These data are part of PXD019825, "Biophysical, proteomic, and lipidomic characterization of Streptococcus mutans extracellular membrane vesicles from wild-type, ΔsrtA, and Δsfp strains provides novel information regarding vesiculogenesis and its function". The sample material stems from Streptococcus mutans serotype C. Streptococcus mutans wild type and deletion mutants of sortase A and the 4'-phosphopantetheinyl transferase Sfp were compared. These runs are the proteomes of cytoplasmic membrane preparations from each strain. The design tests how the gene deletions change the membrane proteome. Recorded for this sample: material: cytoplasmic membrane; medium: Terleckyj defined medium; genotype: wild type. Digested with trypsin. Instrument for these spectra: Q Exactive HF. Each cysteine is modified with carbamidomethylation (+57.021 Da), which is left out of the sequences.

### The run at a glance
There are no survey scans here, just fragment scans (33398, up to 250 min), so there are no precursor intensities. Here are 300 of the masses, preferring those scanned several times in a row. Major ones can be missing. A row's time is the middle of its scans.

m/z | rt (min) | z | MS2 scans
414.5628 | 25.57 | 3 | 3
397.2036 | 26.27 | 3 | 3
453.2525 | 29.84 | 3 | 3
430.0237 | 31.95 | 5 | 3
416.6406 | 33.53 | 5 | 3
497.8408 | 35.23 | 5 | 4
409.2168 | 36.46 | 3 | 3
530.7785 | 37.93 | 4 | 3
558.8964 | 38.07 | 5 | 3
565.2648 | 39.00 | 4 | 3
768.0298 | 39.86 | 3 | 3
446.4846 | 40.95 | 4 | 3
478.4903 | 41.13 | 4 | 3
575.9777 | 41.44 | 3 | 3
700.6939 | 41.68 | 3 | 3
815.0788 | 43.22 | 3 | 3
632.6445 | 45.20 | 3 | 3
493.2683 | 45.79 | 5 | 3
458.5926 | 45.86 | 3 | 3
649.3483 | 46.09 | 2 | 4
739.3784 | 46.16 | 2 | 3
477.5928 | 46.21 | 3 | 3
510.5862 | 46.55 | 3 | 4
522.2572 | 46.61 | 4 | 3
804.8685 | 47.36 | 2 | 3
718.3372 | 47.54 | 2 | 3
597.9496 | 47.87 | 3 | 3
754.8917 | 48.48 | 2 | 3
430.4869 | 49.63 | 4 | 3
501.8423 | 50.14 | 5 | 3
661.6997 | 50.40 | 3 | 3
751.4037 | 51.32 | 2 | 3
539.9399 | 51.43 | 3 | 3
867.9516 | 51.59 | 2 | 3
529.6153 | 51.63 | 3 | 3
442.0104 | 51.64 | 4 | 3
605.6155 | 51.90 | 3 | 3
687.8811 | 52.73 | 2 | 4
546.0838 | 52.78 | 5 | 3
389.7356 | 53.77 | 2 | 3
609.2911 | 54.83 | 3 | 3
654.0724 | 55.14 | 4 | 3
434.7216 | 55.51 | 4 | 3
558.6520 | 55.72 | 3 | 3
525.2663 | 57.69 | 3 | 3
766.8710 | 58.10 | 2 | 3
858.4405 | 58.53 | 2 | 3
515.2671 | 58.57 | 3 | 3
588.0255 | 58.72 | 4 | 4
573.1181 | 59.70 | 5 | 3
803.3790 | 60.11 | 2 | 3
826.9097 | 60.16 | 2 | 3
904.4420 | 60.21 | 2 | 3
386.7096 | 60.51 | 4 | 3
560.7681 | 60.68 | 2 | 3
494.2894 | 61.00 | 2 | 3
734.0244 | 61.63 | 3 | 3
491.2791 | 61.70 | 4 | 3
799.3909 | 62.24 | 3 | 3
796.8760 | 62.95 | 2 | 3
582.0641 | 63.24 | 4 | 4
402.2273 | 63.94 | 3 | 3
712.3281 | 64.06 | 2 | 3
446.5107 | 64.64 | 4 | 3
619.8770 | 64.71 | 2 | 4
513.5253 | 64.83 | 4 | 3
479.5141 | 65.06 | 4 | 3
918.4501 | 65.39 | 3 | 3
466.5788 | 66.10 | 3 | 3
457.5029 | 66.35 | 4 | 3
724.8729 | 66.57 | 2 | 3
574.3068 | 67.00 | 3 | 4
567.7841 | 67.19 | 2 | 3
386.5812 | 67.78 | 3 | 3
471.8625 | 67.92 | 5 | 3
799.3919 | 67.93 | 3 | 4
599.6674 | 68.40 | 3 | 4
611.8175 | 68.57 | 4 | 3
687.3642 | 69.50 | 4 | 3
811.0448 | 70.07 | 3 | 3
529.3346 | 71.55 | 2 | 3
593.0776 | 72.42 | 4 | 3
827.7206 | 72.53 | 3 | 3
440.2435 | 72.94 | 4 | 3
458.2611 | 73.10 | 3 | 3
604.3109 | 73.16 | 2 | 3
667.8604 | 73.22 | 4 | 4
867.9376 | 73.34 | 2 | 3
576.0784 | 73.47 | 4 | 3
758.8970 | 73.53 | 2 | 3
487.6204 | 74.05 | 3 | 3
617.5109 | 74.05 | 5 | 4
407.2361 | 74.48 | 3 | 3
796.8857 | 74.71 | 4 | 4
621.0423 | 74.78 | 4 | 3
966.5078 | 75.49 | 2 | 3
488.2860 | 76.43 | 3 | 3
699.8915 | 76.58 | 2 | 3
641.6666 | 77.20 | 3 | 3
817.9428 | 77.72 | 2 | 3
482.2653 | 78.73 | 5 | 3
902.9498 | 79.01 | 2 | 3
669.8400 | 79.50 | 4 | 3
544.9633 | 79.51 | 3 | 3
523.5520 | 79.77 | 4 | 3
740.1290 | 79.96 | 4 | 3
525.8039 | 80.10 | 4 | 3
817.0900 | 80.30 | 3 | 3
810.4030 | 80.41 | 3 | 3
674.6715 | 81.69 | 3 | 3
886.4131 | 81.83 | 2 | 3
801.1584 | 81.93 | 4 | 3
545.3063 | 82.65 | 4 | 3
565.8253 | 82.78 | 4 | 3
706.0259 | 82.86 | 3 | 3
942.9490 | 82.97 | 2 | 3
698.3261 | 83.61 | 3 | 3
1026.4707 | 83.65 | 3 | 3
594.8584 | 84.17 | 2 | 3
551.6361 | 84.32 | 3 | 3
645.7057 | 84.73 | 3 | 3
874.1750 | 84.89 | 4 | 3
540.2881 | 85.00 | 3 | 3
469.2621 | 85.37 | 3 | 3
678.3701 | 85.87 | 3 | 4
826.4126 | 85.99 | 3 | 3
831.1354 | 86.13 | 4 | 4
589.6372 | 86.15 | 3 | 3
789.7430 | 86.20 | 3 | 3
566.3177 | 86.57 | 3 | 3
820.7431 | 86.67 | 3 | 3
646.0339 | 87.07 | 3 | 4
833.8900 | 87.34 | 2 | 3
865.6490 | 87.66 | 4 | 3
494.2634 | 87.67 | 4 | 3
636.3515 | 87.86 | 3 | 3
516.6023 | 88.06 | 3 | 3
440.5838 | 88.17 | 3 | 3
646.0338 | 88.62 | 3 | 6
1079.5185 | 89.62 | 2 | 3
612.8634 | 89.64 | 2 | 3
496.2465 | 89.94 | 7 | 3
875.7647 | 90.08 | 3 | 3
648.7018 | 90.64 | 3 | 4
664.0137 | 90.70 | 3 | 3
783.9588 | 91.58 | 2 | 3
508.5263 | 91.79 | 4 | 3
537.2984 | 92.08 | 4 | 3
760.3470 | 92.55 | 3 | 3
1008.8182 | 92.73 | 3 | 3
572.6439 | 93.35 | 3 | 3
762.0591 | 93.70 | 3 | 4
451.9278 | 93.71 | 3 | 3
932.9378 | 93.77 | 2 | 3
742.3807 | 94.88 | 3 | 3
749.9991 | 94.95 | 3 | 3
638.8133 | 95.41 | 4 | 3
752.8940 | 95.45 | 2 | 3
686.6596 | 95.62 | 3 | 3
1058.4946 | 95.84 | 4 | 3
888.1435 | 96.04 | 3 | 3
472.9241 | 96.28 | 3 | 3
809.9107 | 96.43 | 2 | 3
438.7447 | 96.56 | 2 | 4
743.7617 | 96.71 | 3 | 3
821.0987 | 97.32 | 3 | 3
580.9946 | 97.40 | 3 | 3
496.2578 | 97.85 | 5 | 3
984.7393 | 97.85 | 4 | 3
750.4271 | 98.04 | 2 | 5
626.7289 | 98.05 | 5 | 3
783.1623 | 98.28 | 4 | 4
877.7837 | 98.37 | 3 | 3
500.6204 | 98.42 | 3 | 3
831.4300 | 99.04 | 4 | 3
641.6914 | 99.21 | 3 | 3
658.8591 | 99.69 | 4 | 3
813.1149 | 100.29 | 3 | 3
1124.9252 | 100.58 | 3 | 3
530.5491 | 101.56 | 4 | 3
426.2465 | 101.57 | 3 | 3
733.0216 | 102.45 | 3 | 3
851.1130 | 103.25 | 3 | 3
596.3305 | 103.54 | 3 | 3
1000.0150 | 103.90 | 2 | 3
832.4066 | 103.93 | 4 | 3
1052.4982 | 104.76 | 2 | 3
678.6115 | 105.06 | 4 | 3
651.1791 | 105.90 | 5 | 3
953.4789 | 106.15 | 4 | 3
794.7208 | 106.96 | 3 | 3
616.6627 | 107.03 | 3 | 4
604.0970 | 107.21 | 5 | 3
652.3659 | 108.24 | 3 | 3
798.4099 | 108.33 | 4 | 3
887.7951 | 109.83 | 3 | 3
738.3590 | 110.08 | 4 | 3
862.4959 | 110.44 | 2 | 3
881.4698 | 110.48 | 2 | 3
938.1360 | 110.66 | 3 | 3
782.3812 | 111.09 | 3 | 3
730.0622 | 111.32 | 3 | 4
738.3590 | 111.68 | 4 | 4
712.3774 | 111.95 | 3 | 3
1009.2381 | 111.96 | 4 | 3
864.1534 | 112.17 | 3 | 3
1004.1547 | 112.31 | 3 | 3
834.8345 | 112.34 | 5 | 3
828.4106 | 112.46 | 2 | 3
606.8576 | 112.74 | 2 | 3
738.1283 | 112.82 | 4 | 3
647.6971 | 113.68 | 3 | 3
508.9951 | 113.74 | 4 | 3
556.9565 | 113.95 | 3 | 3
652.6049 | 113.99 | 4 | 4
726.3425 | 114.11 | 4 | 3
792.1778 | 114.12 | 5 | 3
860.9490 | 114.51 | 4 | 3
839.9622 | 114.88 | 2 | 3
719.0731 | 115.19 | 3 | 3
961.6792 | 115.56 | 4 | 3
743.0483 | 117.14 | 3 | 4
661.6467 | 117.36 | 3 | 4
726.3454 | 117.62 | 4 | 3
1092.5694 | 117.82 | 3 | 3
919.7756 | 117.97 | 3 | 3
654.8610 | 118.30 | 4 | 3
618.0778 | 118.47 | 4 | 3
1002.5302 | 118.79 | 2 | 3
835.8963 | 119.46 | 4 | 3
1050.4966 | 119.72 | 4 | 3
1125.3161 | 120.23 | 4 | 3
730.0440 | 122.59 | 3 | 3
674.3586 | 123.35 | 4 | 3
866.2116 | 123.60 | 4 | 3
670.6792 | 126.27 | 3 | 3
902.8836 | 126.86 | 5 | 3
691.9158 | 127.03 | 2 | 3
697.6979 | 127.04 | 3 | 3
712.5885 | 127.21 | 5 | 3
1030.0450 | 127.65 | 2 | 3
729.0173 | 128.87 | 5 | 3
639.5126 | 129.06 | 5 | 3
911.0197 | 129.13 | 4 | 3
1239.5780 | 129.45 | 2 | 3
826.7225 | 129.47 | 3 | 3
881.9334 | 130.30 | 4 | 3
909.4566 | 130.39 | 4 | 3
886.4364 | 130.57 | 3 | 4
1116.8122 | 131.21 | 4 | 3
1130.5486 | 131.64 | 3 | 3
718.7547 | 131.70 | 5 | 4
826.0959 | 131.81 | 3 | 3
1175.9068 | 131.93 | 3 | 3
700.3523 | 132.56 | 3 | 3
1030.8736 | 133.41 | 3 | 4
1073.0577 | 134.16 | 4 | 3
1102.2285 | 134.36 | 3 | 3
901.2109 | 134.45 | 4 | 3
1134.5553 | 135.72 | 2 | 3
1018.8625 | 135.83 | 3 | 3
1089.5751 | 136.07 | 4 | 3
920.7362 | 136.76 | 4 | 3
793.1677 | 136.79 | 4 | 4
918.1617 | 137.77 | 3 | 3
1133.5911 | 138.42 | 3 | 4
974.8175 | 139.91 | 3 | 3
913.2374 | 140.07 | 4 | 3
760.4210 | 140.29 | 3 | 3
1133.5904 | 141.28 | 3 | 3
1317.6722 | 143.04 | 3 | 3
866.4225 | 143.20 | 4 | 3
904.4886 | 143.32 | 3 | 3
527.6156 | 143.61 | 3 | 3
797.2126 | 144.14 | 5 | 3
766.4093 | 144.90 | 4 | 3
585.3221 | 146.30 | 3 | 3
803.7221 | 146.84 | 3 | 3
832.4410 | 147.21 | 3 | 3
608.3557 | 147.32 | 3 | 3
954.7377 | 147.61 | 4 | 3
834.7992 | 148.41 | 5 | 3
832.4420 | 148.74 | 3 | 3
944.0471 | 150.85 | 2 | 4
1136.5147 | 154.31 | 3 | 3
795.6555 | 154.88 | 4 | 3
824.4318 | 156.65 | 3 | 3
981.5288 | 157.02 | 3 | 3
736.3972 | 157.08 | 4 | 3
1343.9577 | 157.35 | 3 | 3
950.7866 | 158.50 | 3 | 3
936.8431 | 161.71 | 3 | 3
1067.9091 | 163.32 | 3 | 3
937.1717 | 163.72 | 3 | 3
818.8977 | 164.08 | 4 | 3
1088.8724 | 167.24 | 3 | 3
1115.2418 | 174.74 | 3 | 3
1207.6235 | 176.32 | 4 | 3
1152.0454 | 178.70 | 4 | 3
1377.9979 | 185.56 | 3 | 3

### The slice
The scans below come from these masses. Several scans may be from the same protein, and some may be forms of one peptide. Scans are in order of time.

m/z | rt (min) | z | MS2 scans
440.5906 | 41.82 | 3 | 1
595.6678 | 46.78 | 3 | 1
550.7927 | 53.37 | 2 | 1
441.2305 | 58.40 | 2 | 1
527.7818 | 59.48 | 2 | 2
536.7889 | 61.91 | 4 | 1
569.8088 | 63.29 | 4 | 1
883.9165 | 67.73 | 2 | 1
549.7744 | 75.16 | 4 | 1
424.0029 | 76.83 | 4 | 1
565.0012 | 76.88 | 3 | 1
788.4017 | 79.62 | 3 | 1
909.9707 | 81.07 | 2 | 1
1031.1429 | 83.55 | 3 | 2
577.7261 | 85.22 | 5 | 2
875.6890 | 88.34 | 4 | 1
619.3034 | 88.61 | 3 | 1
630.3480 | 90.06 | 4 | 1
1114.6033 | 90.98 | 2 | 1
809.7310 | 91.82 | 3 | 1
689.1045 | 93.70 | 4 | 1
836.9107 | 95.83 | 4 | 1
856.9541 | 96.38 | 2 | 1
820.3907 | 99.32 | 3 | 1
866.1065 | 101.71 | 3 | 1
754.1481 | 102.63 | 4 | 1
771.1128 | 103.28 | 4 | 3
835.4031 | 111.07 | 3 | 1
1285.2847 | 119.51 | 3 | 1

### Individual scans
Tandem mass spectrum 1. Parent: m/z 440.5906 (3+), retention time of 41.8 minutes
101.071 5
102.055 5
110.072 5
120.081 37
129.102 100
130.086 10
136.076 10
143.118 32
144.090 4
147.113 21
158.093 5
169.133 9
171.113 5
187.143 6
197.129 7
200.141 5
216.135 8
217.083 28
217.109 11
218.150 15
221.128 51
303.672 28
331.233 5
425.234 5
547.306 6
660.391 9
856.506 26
Interpretation: TFSKPVIDTLAK (99%)
Assignments: 147.11 y_1, 218.15 y_2, 331.23 y_3, 547.31 y_5, 660.39 y_6, 856.51 y_8, 129.10 y_1-H2O, 130.09 y_1-NH3, 200.14 y_2-H2O, 221.13 a_2, 120.08 imm(F)

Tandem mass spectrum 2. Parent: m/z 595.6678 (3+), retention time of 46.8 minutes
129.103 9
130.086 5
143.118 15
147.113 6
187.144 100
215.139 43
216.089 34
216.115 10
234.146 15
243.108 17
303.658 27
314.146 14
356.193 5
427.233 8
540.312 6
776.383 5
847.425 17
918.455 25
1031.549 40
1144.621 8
Interpretation: TLIANQILAANQKGDSK (99%)
Assignments: 147.11 y_1, 234.15 y_2, 776.38 y_7, 847.43 y_8, 918.46 y_9, 1031.55 y_10, 1144.62 y_11, 215.14 b_2, 129.10 y_1-H2O, 130.09 y_1-NH3, 187.14 a_2, 243.11 int. NQ, 314.15 int. ANQ, 356.19 int. NQI

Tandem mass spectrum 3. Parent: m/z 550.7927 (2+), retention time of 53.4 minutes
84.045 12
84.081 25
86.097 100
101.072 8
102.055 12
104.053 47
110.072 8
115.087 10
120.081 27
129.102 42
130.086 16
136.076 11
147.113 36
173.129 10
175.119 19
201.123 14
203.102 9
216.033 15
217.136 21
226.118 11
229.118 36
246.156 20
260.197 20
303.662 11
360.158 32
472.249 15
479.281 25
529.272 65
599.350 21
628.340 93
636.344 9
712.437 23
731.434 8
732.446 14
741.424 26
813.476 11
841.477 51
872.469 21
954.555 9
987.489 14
Interpretation: IDMIVGPEAR (99%)
Assignments: 175.12 y_1, 246.16 y_2, 472.25 y_4, 529.27 y_5, 628.34 y_6, 741.42 y_7, 872.47 y_8, 987.49 y_9, 229.12 b_2, 360.16 b_3, 201.12 a_2, 84.05 imm(E-H2O), 86.10 imm(L/I), 102.06 imm(E), 104.05 imm(M)

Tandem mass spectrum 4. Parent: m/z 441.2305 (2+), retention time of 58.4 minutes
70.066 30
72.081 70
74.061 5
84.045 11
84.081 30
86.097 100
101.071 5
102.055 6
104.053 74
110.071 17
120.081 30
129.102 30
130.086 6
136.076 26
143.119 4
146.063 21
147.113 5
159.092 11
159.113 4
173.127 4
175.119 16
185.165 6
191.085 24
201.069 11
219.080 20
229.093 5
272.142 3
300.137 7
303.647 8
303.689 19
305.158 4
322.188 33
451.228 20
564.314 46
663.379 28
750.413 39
Interpretation: MSVLEFR (99%)
Assignments: 175.12 y_1, 322.19 y_2, 451.23 y_3, 564.31 y_4, 663.38 y_5, 750.41 y_6, 219.08 b_2, 305.16 y_2-NH3, 201.07 b_2-H2O, 300.14 b_3-H2O, 191.09 a_2, 72.08 imm(V), 84.05 imm(E-H2O), 86.10 imm(L/I), 102.06 imm(E), 104.05 imm(M), 120.08 imm(F)

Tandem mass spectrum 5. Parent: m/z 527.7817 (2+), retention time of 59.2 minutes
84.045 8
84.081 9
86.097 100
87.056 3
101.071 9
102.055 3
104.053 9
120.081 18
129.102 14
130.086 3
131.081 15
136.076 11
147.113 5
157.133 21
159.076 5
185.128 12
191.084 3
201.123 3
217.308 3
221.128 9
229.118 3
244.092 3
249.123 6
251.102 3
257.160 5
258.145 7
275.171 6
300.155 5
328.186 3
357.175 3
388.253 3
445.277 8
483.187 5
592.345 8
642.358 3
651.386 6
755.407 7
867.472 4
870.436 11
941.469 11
Interpretation: IADYFGLQK (99%)
Assignments: 147.11 y_1, 275.17 y_2, 388.25 y_3, 445.28 y_4, 592.35 y_5, 755.41 y_6, 870.44 y_7, 941.47 y_8, 185.13 b_2, 300.16 b_3, 129.10 y_1-H2O, 130.09 y_1-NH3, 257.16 y_2-H2O, 258.15 y_2-NH3, 157.13 a_2, 483.19 int. DYFG, 84.05 imm(Q-NH3), 84.08 imm(K-NH3), 86.10 imm(L/I), 101.07 imm(Q), 120.08 imm(F), 136.08 imm(Y)

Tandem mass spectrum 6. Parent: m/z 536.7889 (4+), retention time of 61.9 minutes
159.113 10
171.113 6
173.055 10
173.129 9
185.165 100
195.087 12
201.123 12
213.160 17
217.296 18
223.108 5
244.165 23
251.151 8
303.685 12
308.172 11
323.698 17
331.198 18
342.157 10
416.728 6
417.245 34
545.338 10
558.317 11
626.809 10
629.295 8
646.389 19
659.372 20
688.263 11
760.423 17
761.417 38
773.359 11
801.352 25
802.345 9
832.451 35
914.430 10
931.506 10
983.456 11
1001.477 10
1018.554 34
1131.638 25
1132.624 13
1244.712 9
Interpretation: VIGDSSFGHIISVADTKGNVK (99%)
Assignments: 417.25 y_4, 545.34 y_5, 646.39 y_6, 323.70 y_6++, 761.42 y_7, 832.45 y_8, 416.73 y_8++, 1018.55 y_10, 1131.64 y_11, 1244.71 y_12, 213.16 b_2, 185.17 a_2, 171.11 int. IG, 173.06 int. GD, 173.13 int. IS-CO, 195.09 int. GH, 201.12 int. IS, 251.15 int. HI, 308.17 int. GHI, 342.16 int. FGH

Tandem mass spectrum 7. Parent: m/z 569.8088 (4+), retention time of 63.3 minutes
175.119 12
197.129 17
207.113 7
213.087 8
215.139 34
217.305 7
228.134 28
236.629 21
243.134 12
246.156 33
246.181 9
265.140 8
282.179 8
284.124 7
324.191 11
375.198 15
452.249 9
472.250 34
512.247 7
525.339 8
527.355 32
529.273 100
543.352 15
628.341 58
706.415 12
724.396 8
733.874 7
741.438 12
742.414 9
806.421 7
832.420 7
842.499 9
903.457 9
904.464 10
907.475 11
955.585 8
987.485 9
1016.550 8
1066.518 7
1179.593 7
Relative to scan 3, the neutral mass is about 1175.64 Da heavier. Shared peaks include that scan's y_1, y_2, y_4, y_5, y_6 and y_9.
Interpretation: EIVQYATDKKIDMIVGPEAR (90%)
Assignments: 175.12 y_1, 246.16 y_2, 375.20 y_3, 472.25 y_4, 236.63 y_4++, 529.27 y_5, 265.14 y_5++, 628.34 y_6, 987.49 y_9, 243.13 b_2, 512.25 y_5-NH3, 724.40 y_7-NH3, 324.19 b_3-H2O, 452.25 b_4-H2O, 215.14 a_2, 228.13 int. VQ, 284.12 int. GPE

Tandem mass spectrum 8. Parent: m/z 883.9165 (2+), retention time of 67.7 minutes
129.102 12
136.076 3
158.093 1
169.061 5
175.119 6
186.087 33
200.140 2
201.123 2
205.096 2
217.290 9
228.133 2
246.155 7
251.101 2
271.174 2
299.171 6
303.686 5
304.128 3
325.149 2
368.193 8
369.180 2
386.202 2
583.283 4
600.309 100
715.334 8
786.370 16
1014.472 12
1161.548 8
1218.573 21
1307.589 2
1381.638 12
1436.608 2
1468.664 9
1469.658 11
Interpretation: ANISYGFEVADPQEAR (99%)
Assignments: 175.12 y_1, 246.16 y_2, 600.31 y_5, 715.33 y_6, 786.37 y_7, 1161.55 y_10, 1218.57 y_11, 1381.64 y_12, 1468.66 y_13, 186.09 b_2, 299.17 b_3, 386.20 b_4, 583.28 y_5-NH3, 169.06 b_2-NH3, 368.19 b_4-H2O, 158.09 a_2, 271.17 a_3, 200.14 int. NI-CO, 201.12 int. IS, 205.10 int. GF, 228.13 int. NI, 251.10 int. SY, 136.08 imm(Y), 1469.66 y_13 iso1

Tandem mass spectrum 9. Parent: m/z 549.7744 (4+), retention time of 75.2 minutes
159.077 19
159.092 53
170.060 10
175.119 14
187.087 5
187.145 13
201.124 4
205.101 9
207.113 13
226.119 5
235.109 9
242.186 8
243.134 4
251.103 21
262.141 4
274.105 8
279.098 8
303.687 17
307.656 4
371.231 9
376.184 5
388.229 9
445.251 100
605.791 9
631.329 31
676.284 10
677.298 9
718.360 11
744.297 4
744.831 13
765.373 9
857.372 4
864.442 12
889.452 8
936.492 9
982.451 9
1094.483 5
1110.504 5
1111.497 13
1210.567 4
Interpretation: LKELWEHIAQDDSWGNVR (90%)
Assignments: 175.12 y_1, 388.23 y_3, 445.25 y_4, 631.33 y_5, 718.36 y_6, 242.19 b_2, 371.23 b_3, 936.49 b_7, 307.66 y_5-NH3++, 243.13 int. EL, 159.09 imm(W)

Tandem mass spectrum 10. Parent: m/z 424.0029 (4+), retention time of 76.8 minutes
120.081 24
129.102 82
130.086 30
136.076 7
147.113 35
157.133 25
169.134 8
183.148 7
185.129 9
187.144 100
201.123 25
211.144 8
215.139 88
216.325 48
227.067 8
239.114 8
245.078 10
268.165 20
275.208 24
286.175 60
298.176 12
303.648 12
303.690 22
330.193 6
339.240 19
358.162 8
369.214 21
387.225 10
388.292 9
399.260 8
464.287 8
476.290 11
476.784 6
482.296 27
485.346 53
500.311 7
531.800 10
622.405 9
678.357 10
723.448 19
Interpretation: TLAITLEDLTHPLKK (99%)
Assignments: 147.11 y_1, 275.21 y_2, 388.29 y_3, 485.35 y_4, 622.41 y_5, 723.45 y_6, 476.29 y_8++, 215.14 b_2, 286.18 b_3, 399.26 b_4, 500.31 b_5, 129.10 y_1-H2O, 130.09 y_1-NH3, 531.80 y_9-H2O++, 268.17 b_3-H2O, 482.30 b_5-H2O, 187.14 a_2, 157.13 int. LA-CO, 183.15 int. PL-CO, 185.13 int. LA, 211.14 int. PL, 227.07 int. ED-H2O, 239.11 int. TH, 245.08 int. ED, 339.24 int. PLK, 358.16 int. LED

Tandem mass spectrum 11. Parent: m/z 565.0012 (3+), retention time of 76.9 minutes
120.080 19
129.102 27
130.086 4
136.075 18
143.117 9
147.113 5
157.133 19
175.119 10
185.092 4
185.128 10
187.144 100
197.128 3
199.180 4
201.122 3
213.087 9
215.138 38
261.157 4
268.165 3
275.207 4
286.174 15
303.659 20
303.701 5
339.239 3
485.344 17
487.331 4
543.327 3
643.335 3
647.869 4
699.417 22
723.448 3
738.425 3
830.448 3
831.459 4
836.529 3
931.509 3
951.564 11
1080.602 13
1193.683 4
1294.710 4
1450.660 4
The same neutral mass as scan 10, in a different charge state and at about the same time. Shared peaks include that scan's b_2, b_3, y_1, y_2, y_4 and y_6.
Interpretation: TLAITLEDLTHPLKK (99%)
Assignments: 147.11 y_1, 275.21 y_2, 485.34 y_4, 723.45 y_6, 836.53 y_7, 951.56 y_8, 1080.60 y_9, 1193.68 y_10, 647.87 y_11++, 215.14 b_2, 286.17 b_3, 129.10 y_1-H2O, 130.09 y_1-NH3, 197.13 b_2-H2O, 268.17 b_3-H2O, 187.14 a_2, 157.13 int. LA-CO, 185.13 int. LA, 339.24 int. PLK

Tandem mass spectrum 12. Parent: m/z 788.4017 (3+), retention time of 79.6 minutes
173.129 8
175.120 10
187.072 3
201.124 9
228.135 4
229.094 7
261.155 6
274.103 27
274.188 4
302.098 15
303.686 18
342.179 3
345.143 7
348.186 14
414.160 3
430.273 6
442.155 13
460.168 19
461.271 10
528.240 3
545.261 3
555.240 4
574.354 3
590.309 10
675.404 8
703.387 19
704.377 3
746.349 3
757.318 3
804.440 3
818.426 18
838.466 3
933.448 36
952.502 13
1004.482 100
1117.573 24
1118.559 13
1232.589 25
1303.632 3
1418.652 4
Interpretation: LSGGGAVYHDLNNLNYTIISNK (90%)
Assignments: 261.16 y_2, 348.19 y_3, 461.27 y_4, 574.35 y_5, 675.40 y_6, 838.47 y_7, 952.50 y_8, 201.12 b_2, 173.13 a_2

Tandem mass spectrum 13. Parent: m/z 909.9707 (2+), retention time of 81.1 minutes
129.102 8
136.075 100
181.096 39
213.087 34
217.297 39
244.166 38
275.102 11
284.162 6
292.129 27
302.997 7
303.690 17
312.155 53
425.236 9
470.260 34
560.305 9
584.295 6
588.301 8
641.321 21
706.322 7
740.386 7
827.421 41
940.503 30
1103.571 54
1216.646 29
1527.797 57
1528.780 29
Interpretation: YQPDVLYLSVGNPEPK (99%)
Assignments: 244.17 y_2, 470.26 y_4, 584.30 y_5, 641.32 y_6, 740.39 y_7, 827.42 y_8, 940.50 y_9, 1103.57 y_10, 1216.65 y_11, 1527.80 y_14, 292.13 b_2, 129.10 y_1-H2O, 275.10 b_2-NH3, 213.09 int. PD, 312.16 int. PDV, 425.24 int. PDVL, 588.30 int. PDVLY, 136.08 imm(Y)

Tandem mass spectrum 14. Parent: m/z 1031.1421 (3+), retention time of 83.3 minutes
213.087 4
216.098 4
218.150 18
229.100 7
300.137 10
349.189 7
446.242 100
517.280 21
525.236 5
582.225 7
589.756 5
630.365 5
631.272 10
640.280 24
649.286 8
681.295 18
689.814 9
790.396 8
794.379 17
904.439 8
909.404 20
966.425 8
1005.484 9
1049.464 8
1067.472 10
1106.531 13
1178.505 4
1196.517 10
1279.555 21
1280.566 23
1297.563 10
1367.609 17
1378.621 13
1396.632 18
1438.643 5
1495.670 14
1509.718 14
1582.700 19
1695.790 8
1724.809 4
Interpretation: DGQVSEVGDHHSLM[Oxidation]AQKGEYYRMYSGK via the M+3 peak (45%)
Assignments: 904.44 y_7, 1196.52 y_9, 1509.72 y_12, 681.30 b_13++, 909.40 b_17-H2O++

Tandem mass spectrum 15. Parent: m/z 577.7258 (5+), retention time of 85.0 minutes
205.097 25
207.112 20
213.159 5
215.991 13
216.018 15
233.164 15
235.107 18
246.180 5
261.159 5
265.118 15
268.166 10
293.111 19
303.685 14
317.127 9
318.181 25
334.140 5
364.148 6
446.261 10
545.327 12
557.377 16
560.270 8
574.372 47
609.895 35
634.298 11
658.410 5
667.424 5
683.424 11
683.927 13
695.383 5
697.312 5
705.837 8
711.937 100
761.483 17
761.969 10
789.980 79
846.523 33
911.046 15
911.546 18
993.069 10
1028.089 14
Interpretation: GFIVGCPVAYELGVGFAPVRKPGKLPR (99%)
Assignments: 667.42 y_6, 574.37 y_10++, 609.90 y_11++, 683.42 y_12++, 711.94 y_13++, 789.98 y_15++, 846.52 y_16++, 911.05 y_17++, 1028.09 y_19++, 205.10 b_2, 318.18 b_3, 634.30 b_6, 207.11 int. AY-CO, 213.16 int. IV, 233.16 int. FI-CO, 235.11 int. AY, 261.16 int. FI, 265.12 int. YE-CO, 268.17 int. PVA, 293.11 int. YE, 317.13 int. VGC, 364.15 int. AYE, 560.27 int. PVAYE, 683.93 y_12++ iso1, 911.55 y_17++ iso1

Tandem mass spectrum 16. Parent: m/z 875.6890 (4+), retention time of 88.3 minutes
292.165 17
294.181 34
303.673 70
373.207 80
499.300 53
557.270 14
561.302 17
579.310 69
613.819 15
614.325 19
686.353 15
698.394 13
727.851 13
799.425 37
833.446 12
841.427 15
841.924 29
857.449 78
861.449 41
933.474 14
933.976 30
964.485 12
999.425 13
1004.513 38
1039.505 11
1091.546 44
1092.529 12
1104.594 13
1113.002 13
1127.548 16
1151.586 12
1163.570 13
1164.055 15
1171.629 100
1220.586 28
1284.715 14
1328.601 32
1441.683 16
Interpretation: RLSGGGAVYHDLNNLNYTIISNKADEGAFDFK (90%)
Assignments: 294.18 y_2, 999.43 y_9, 1127.55 y_10, 1328.60 y_12, 1441.68 y_13, 698.39 b_8, 861.45 b_9, 557.27 b_11++, 613.82 b_12++, 727.85 b_14++, 841.43 b_16++, 964.49 b_18-H2O++, 614.33 b_12++ iso1, 841.92 b_16++ iso1

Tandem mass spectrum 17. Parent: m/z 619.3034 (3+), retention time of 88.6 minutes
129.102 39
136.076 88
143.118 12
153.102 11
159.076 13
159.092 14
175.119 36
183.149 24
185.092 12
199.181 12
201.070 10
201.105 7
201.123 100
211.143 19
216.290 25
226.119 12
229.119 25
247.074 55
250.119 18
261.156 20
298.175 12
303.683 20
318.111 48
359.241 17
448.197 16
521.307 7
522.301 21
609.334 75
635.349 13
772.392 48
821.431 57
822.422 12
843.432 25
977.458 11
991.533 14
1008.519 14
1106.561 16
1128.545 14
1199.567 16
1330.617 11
Interpretation: DISPLMANGNAYSYAIR (99%)
Assignments: 175.12 y_1, 359.24 y_3, 522.30 y_4, 609.33 y_5, 772.39 y_6, 843.43 y_7, 1128.55 y_10, 1199.57 y_11, 1330.62 y_12, 229.12 b_2, 201.12 a_2, 183.15 int. PL-CO, 185.09 int. SP, 211.14 int. PL, 298.18 int. ISP, 136.08 imm(Y)

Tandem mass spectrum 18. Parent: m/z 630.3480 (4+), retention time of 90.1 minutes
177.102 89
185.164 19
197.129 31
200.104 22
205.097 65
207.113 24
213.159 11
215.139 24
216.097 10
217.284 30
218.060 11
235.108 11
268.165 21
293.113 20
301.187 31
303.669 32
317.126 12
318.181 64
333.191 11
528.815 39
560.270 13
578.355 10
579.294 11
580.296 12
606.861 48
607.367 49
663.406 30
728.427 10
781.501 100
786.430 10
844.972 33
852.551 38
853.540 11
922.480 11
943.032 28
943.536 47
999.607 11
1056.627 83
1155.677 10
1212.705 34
Against scan 15, this peptide measures about 366.23 Da lighter. The peaks in common include scan 15's b_2 and b_3. Moved by the same mass, divided by the ion's charge: scan 15's y_6 to 301.19 (y_3 here), y_13++ to 528.82 (y_10++ here), y_15++ to 606.86 (y_12++ here), y_16++ to 663.41 (y_13++ here), y_19++ to 844.97 (y_16++ here).
Interpretation: GFIVGCPVAYELGVGFAPVRKPGK (99%)
Assignments: 301.19 y_3, 781.50 y_7, 852.55 y_8, 999.61 y_9, 1056.63 y_10, 528.82 y_10++, 1155.68 y_11, 578.36 y_11++, 1212.71 y_12, 606.86 y_12++, 663.41 y_13++, 844.97 y_16++, 943.03 y_18++, 205.10 b_2, 318.18 b_3, 177.10 a_2, 185.16 int. IV-CO, 197.13 int. PV, 207.11 int. AY-CO, 213.16 int. IV, 218.06 int. GC, 235.11 int. AY, 268.17 int. PVA, 293.11 int. YE, 317.13 int. VGC, 560.27 int. PVAYE, 607.37 y_12++ iso1, 943.54 y_18++ iso1

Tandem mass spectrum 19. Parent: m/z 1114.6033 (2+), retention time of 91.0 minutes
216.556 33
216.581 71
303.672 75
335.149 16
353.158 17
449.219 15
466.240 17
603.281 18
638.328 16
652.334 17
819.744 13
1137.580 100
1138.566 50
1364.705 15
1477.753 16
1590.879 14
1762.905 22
Interpretation: QSHLATILNIPTSSLNEYVK (90%)
Assignments: 652.33 y_5, 1137.58 y_10, 1364.71 y_12, 1590.88 y_14, 353.16 b_3, 466.24 b_4, 638.33 b_6, 335.15 b_3-H2O, 449.22 b_4-NH3

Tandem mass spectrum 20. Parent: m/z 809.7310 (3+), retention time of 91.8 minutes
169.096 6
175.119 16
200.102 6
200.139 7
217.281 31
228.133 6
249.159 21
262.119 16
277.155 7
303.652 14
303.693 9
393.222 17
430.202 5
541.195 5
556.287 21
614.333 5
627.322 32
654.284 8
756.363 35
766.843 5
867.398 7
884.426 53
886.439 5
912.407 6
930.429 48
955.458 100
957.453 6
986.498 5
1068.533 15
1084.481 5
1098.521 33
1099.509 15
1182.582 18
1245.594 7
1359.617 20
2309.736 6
Interpretation: YIISHSNDPAFNIAQEAYAFR (99%)
Assignments: 175.12 y_1, 393.22 y_3, 556.29 y_4, 627.32 y_5, 756.36 y_6, 884.43 y_7, 955.46 y_8, 1068.53 y_9, 1182.58 y_10, 277.16 b_2, 614.33 b_5, 930.43 b_8, 1098.52 b_10, 1245.59 b_11, 1359.62 b_12, 867.40 y_7-NH3, 912.41 b_8-H2O, 249.16 a_2, 169.10 int. PA, 200.10 int. AQ, 200.14 int. NI-CO, 228.13 int. NI, 262.12 int. FN

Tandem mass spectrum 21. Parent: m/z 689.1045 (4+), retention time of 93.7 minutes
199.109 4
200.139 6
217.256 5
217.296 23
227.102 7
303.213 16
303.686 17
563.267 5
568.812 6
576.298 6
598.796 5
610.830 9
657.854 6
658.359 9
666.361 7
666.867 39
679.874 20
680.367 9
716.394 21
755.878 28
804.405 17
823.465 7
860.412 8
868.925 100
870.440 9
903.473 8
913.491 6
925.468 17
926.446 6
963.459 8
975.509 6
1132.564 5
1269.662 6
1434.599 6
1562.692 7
Interpretation: VAGGFMLQVLPEASEEEITRYEKR via the M+1 peak (90%)
Assignments: 303.21 y_2, 199.11 y_4+++, 755.88 y_12++, 868.93 y_14++, 925.47 y_15++, 563.27 b_6, 804.41 b_8, 903.47 b_9, 860.41 y_14-NH3++, 200.14 a_3, 227.10 int. PE

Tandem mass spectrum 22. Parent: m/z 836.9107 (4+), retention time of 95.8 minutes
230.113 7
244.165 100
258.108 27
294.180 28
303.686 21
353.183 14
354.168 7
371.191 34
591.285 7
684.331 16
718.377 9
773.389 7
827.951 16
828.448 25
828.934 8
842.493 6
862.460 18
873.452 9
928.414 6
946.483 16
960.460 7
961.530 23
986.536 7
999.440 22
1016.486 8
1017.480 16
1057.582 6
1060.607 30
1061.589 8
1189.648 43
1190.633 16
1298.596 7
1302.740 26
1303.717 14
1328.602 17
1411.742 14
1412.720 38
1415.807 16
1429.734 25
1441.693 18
Interpretation: LSGGGAVYHDLNNLNYTIISNKADEGAFDFK via the M+1 peak (50%); or LSGGGAVYHDLNNLN[Deamidated]YTIISNKADEGAFDFK (5%)
The extra dalton could be deamidation or an isotope peak.
Assignments, assuming the first: 294.18 y_2, 684.33 y_6, 928.41 y_8, 999.44 y_9, 1328.60 y_12, 1441.69 y_13, 1298.60 b_13, 1017.48 b_29+++

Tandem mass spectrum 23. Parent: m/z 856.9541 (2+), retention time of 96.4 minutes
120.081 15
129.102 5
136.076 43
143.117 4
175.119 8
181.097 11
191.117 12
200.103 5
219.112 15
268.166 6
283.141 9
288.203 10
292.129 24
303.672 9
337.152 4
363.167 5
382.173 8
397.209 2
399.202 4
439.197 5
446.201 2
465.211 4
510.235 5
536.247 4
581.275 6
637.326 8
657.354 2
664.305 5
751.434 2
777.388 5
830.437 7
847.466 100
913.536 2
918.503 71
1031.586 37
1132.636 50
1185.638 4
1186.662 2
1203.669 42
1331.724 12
Interpretation: AFYQATLAPLGYELR (99%)
Assignments: 175.12 y_1, 288.20 y_2, 637.33 y_5, 847.47 y_7, 918.50 y_8, 1031.59 y_9, 1132.64 y_10, 1203.67 y_11, 1331.72 y_12, 219.11 b_2, 382.17 b_3, 510.24 b_4, 581.28 b_5, 830.44 y_7-NH3, 657.35 y_12-H2O++, 664.31 b_6-H2O, 777.39 b_7-H2O, 191.12 a_2, 200.10 int. QA, 268.17 int. PLG, 292.13 int. YQ, 363.17 int. YQA, 439.20 int. FYQ, 120.08 imm(F), 136.08 imm(Y)

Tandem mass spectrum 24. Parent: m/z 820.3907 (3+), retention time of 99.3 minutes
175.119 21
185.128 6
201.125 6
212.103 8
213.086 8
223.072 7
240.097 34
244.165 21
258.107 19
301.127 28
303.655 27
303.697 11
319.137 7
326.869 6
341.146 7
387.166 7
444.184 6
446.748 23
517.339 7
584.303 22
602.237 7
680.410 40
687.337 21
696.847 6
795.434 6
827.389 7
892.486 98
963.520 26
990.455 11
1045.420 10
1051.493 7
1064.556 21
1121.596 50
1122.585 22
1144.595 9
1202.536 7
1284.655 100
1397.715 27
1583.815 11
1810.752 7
Interpretation: EQFGNWNWIYGTAPDYTIKR (90%)
Assignments: 175.12 y_1, 517.34 y_4, 680.41 y_5, 795.43 y_6, 892.49 y_7, 446.75 y_7++, 963.52 y_8, 1064.56 y_9, 1121.60 y_10, 1284.66 y_11, 1397.72 y_12, 1583.82 y_13, 258.11 b_2, 240.10 b_2-H2O, 387.17 b_3-H2O, 444.18 b_4-H2O, 1045.42 b_8-NH3, 213.09 int. PD, 301.13 int. NW, 319.14 int. FGN

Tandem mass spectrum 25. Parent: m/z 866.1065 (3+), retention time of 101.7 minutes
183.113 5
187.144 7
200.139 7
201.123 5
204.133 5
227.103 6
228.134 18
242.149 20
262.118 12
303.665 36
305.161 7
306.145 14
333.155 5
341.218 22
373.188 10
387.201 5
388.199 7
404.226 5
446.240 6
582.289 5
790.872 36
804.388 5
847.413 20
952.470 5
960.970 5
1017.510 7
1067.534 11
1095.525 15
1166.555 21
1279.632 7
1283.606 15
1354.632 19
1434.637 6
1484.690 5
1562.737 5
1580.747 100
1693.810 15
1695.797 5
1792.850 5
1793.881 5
Interpretation: VAGGFMLQVLPEASEEEITRYEK (90%)
Assignments: 1067.53 y_8, 1283.61 y_10, 1354.63 y_11, 1580.75 y_13, 790.87 y_13++, 1693.81 y_14, 847.41 y_14++, 960.97 y_16++, 1017.51 y_17++, 228.13 b_3, 804.39 b_8, 1562.74 y_13-H2O, 952.47 y_16-NH3++, 200.14 a_3, 227.10 int. PE, 242.15 int. LQ, 262.12 int. GGF, 333.16 int. AGGF, 341.22 int. LQV, 373.19 int. MLQ

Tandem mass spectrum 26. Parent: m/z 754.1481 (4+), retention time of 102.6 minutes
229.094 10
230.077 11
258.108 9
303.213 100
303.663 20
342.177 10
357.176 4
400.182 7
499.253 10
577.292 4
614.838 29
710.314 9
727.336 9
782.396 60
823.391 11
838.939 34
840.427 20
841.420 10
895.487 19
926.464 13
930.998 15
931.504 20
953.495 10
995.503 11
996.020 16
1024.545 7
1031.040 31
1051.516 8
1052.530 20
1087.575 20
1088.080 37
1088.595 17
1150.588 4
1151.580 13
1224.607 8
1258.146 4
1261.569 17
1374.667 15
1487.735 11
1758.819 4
Interpretation: unassigned

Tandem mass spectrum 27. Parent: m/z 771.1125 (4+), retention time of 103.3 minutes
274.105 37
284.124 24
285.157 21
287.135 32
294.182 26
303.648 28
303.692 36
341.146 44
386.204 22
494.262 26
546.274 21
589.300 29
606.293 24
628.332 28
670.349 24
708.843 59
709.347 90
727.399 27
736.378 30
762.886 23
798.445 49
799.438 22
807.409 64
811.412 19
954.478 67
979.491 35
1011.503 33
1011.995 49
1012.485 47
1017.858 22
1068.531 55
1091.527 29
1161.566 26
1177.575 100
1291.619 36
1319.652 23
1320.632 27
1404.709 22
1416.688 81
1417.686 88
Interpretation: SADPAGDFWLGSGEKFPPMHFAFNAQTR (90%)
Assignments: 589.30 y_5, 736.38 y_6, 807.41 y_7, 954.48 y_8, 1091.53 y_9, 546.27 y_9++, 1319.65 y_11, 1416.69 y_12, 708.84 y_12++, 1011.50 y_18++, 1320.63 y_23++, 274.11 b_3, 284.12 int. ADP, 341.15 int. DPAG, 709.35 y_12++ iso1, 1417.69 y_12 iso1

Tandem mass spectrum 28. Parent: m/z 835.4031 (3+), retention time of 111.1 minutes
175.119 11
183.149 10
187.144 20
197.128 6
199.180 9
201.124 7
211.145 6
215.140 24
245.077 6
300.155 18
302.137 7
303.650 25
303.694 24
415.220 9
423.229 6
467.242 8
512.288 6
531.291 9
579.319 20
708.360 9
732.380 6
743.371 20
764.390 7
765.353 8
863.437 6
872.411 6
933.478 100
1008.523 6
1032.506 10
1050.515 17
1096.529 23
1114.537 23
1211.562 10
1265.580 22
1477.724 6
Interpretation: MDLKNYIATIEDYPQEGVTFR via the M+1 peak (90%)
Assignments: 175.12 y_1, 423.23 y_3, 579.32 y_5, 708.36 y_6, 933.48 y_8, 467.24 y_8++, 1096.53 y_9, 1211.56 y_10, 765.35 b_6, 1050.52 b_9, 1032.51 b_9-H2O, 245.08 int. ED

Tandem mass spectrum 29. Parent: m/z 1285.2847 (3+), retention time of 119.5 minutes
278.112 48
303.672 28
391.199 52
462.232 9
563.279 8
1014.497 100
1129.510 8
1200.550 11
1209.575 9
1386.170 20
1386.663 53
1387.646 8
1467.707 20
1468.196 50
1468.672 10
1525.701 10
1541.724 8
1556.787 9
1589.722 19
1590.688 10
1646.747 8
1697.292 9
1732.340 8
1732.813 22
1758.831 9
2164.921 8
Interpretation: NYIATIEDYPQEGVTFRDISPLMAN[Deamidated]GNAYSYAIR (90%)
Assignments: 1014.50 y_9, 1129.51 y_10, 1200.55 y_11, 1541.72 y_14, 1386.17 y_25++, 1467.71 y_26++, 1589.72 y_28++, 1732.34 y_31++, 278.11 b_2, 391.20 b_3, 462.23 b_4, 563.28 b_5, 1386.66 y_25++ iso1

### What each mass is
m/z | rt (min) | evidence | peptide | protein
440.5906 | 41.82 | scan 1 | TFSKPVIDTLAK | lplA
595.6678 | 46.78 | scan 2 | TLIANQILAANQKGDSK | hslO
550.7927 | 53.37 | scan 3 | IDMIVGPEAR | apt
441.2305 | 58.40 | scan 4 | MSVLEFR | lplA
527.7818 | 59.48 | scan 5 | IADYFGLQK | Transcriptional regulator (A0A0H5BB73)
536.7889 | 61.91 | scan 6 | VIGDSSFGHIISVADTKGNVK | hslO
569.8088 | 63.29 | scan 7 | EIVQYATDKKIDMIVGPEAR | apt
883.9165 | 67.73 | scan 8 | ANISYGFEVADPQEAR | YbhB/YbcL family Raf kinase inhibitor-like protein (A0AAX1K3B4)
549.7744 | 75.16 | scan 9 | LKELWEHIAQDDSWGNVR | queE
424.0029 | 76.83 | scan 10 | TLAITLEDLTHPLKK | YbhB/YbcL family Raf kinase inhibitor-like protein (A0AAX1K3B4)
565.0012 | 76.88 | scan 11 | TLAITLEDLTHPLKK | YbhB/YbcL family Raf kinase inhibitor-like protein (A0AAX1K3B4)
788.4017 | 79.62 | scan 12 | LSGGGAVYHDLNNLNYTIISNK | lplA
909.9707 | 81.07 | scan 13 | YQPDVLYLSVGNPEPK | queE
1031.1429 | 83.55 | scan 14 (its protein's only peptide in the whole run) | DGQVSEVGDHHSLM[Oxidation]AQKGEYYRMYSGK via the M+3 peak (only a guess) | smbG, if the peptide is right (rests on one peptide)
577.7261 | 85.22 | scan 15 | GFIVGCPVAYELGVGFAPVRKPGKLPR | apt
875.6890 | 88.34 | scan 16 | RLSGGGAVYHDLNNLNYTIISNKADEGAFDFK | lplA
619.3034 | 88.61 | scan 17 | DISPLMANGNAYSYAIR | apt
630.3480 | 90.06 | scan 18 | GFIVGCPVAYELGVGFAPVRKPGK | apt
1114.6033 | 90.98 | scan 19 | QSHLATILNIPTSSLNEYVK | Transcriptional regulator (A0A0H5BB73)
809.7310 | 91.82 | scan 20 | YIISHSNDPAFNIAQEAYAFR | lplA
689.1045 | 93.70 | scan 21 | VAGGFMLQVLPEASEEEITRYEKR via the M+1 peak | hslO
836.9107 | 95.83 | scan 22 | LSGGGAVYHDLNNLNYTIISNKADEGAFDFK via the M+1 peak (uncertain) | lplA, if the peptide is right
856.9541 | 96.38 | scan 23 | AFYQATLAPLGYELR | VOC domain-containing protein (Q8DSS8)
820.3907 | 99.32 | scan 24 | EQFGNWNWIYGTAPDYTIKR | lplA
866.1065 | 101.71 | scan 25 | VAGGFMLQVLPEASEEEITRYEK | hslO
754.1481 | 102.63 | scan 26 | not assigned | -
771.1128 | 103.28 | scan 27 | SADPAGDFWLGSGEKFPPMHFAFNAQTR | VOC domain-containing protein (Q8DSS8)
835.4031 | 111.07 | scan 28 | MDLKNYIATIEDYPQEGVTFR via the M+1 peak | apt
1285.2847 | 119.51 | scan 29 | NYIATIEDYPQEGVTFRDISPLMAN[Deamidated]GNAYSYAIR | apt

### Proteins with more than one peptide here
- Scans 1, 4, 12, 16, 20 and 24: 6 peptides of lipoate--protein ligase (lplA, Q8DWD3). These scans cover residues 3-23, 68-111, 192-198 and 231-250 of its 329 residues. Scan 22 may belong here too.
- Scans 2, 6, 21 and 25: 4 peptides of 33 kDa chaperonin (hslO, Q8CWZ3). These scans cover residues 45-61, 66-86 and 170-193 of its 290 residues.
- Scans 3, 7, 15, 17, 18, 28 and 29: 7 peptides of Adenine phosphoribosyltransferase (apt, Q8DT95). These scans cover residues 1-85 of its 172 residues.
- Scans 5 and 19: 2 peptides of Transcriptional regulator (A0A0H5BB73). These scans cover residues 32-51 and 64-72 of its 297 residues.
- Scans 8, 10 and 11: 2 peptides of YbhB/YbcL family Raf kinase inhibitor-like protein (IGS65_000370, A0AAX1K3B4). These scans cover residues 44-58 and 76-91 of its 169 residues.
- Scans 9 and 13: 2 peptides of 7-carboxy-7-deazaguanine synthase (queE, A0AAX1K464). These scans cover residues 177-192 and 205-222 of its 238 residues.
- Scans 23 and 27: 2 peptides of VOC domain-containing protein (SMU_1681c, Q8DSS8). These scans cover residues 17-31 and 45-72 of its 124 residues.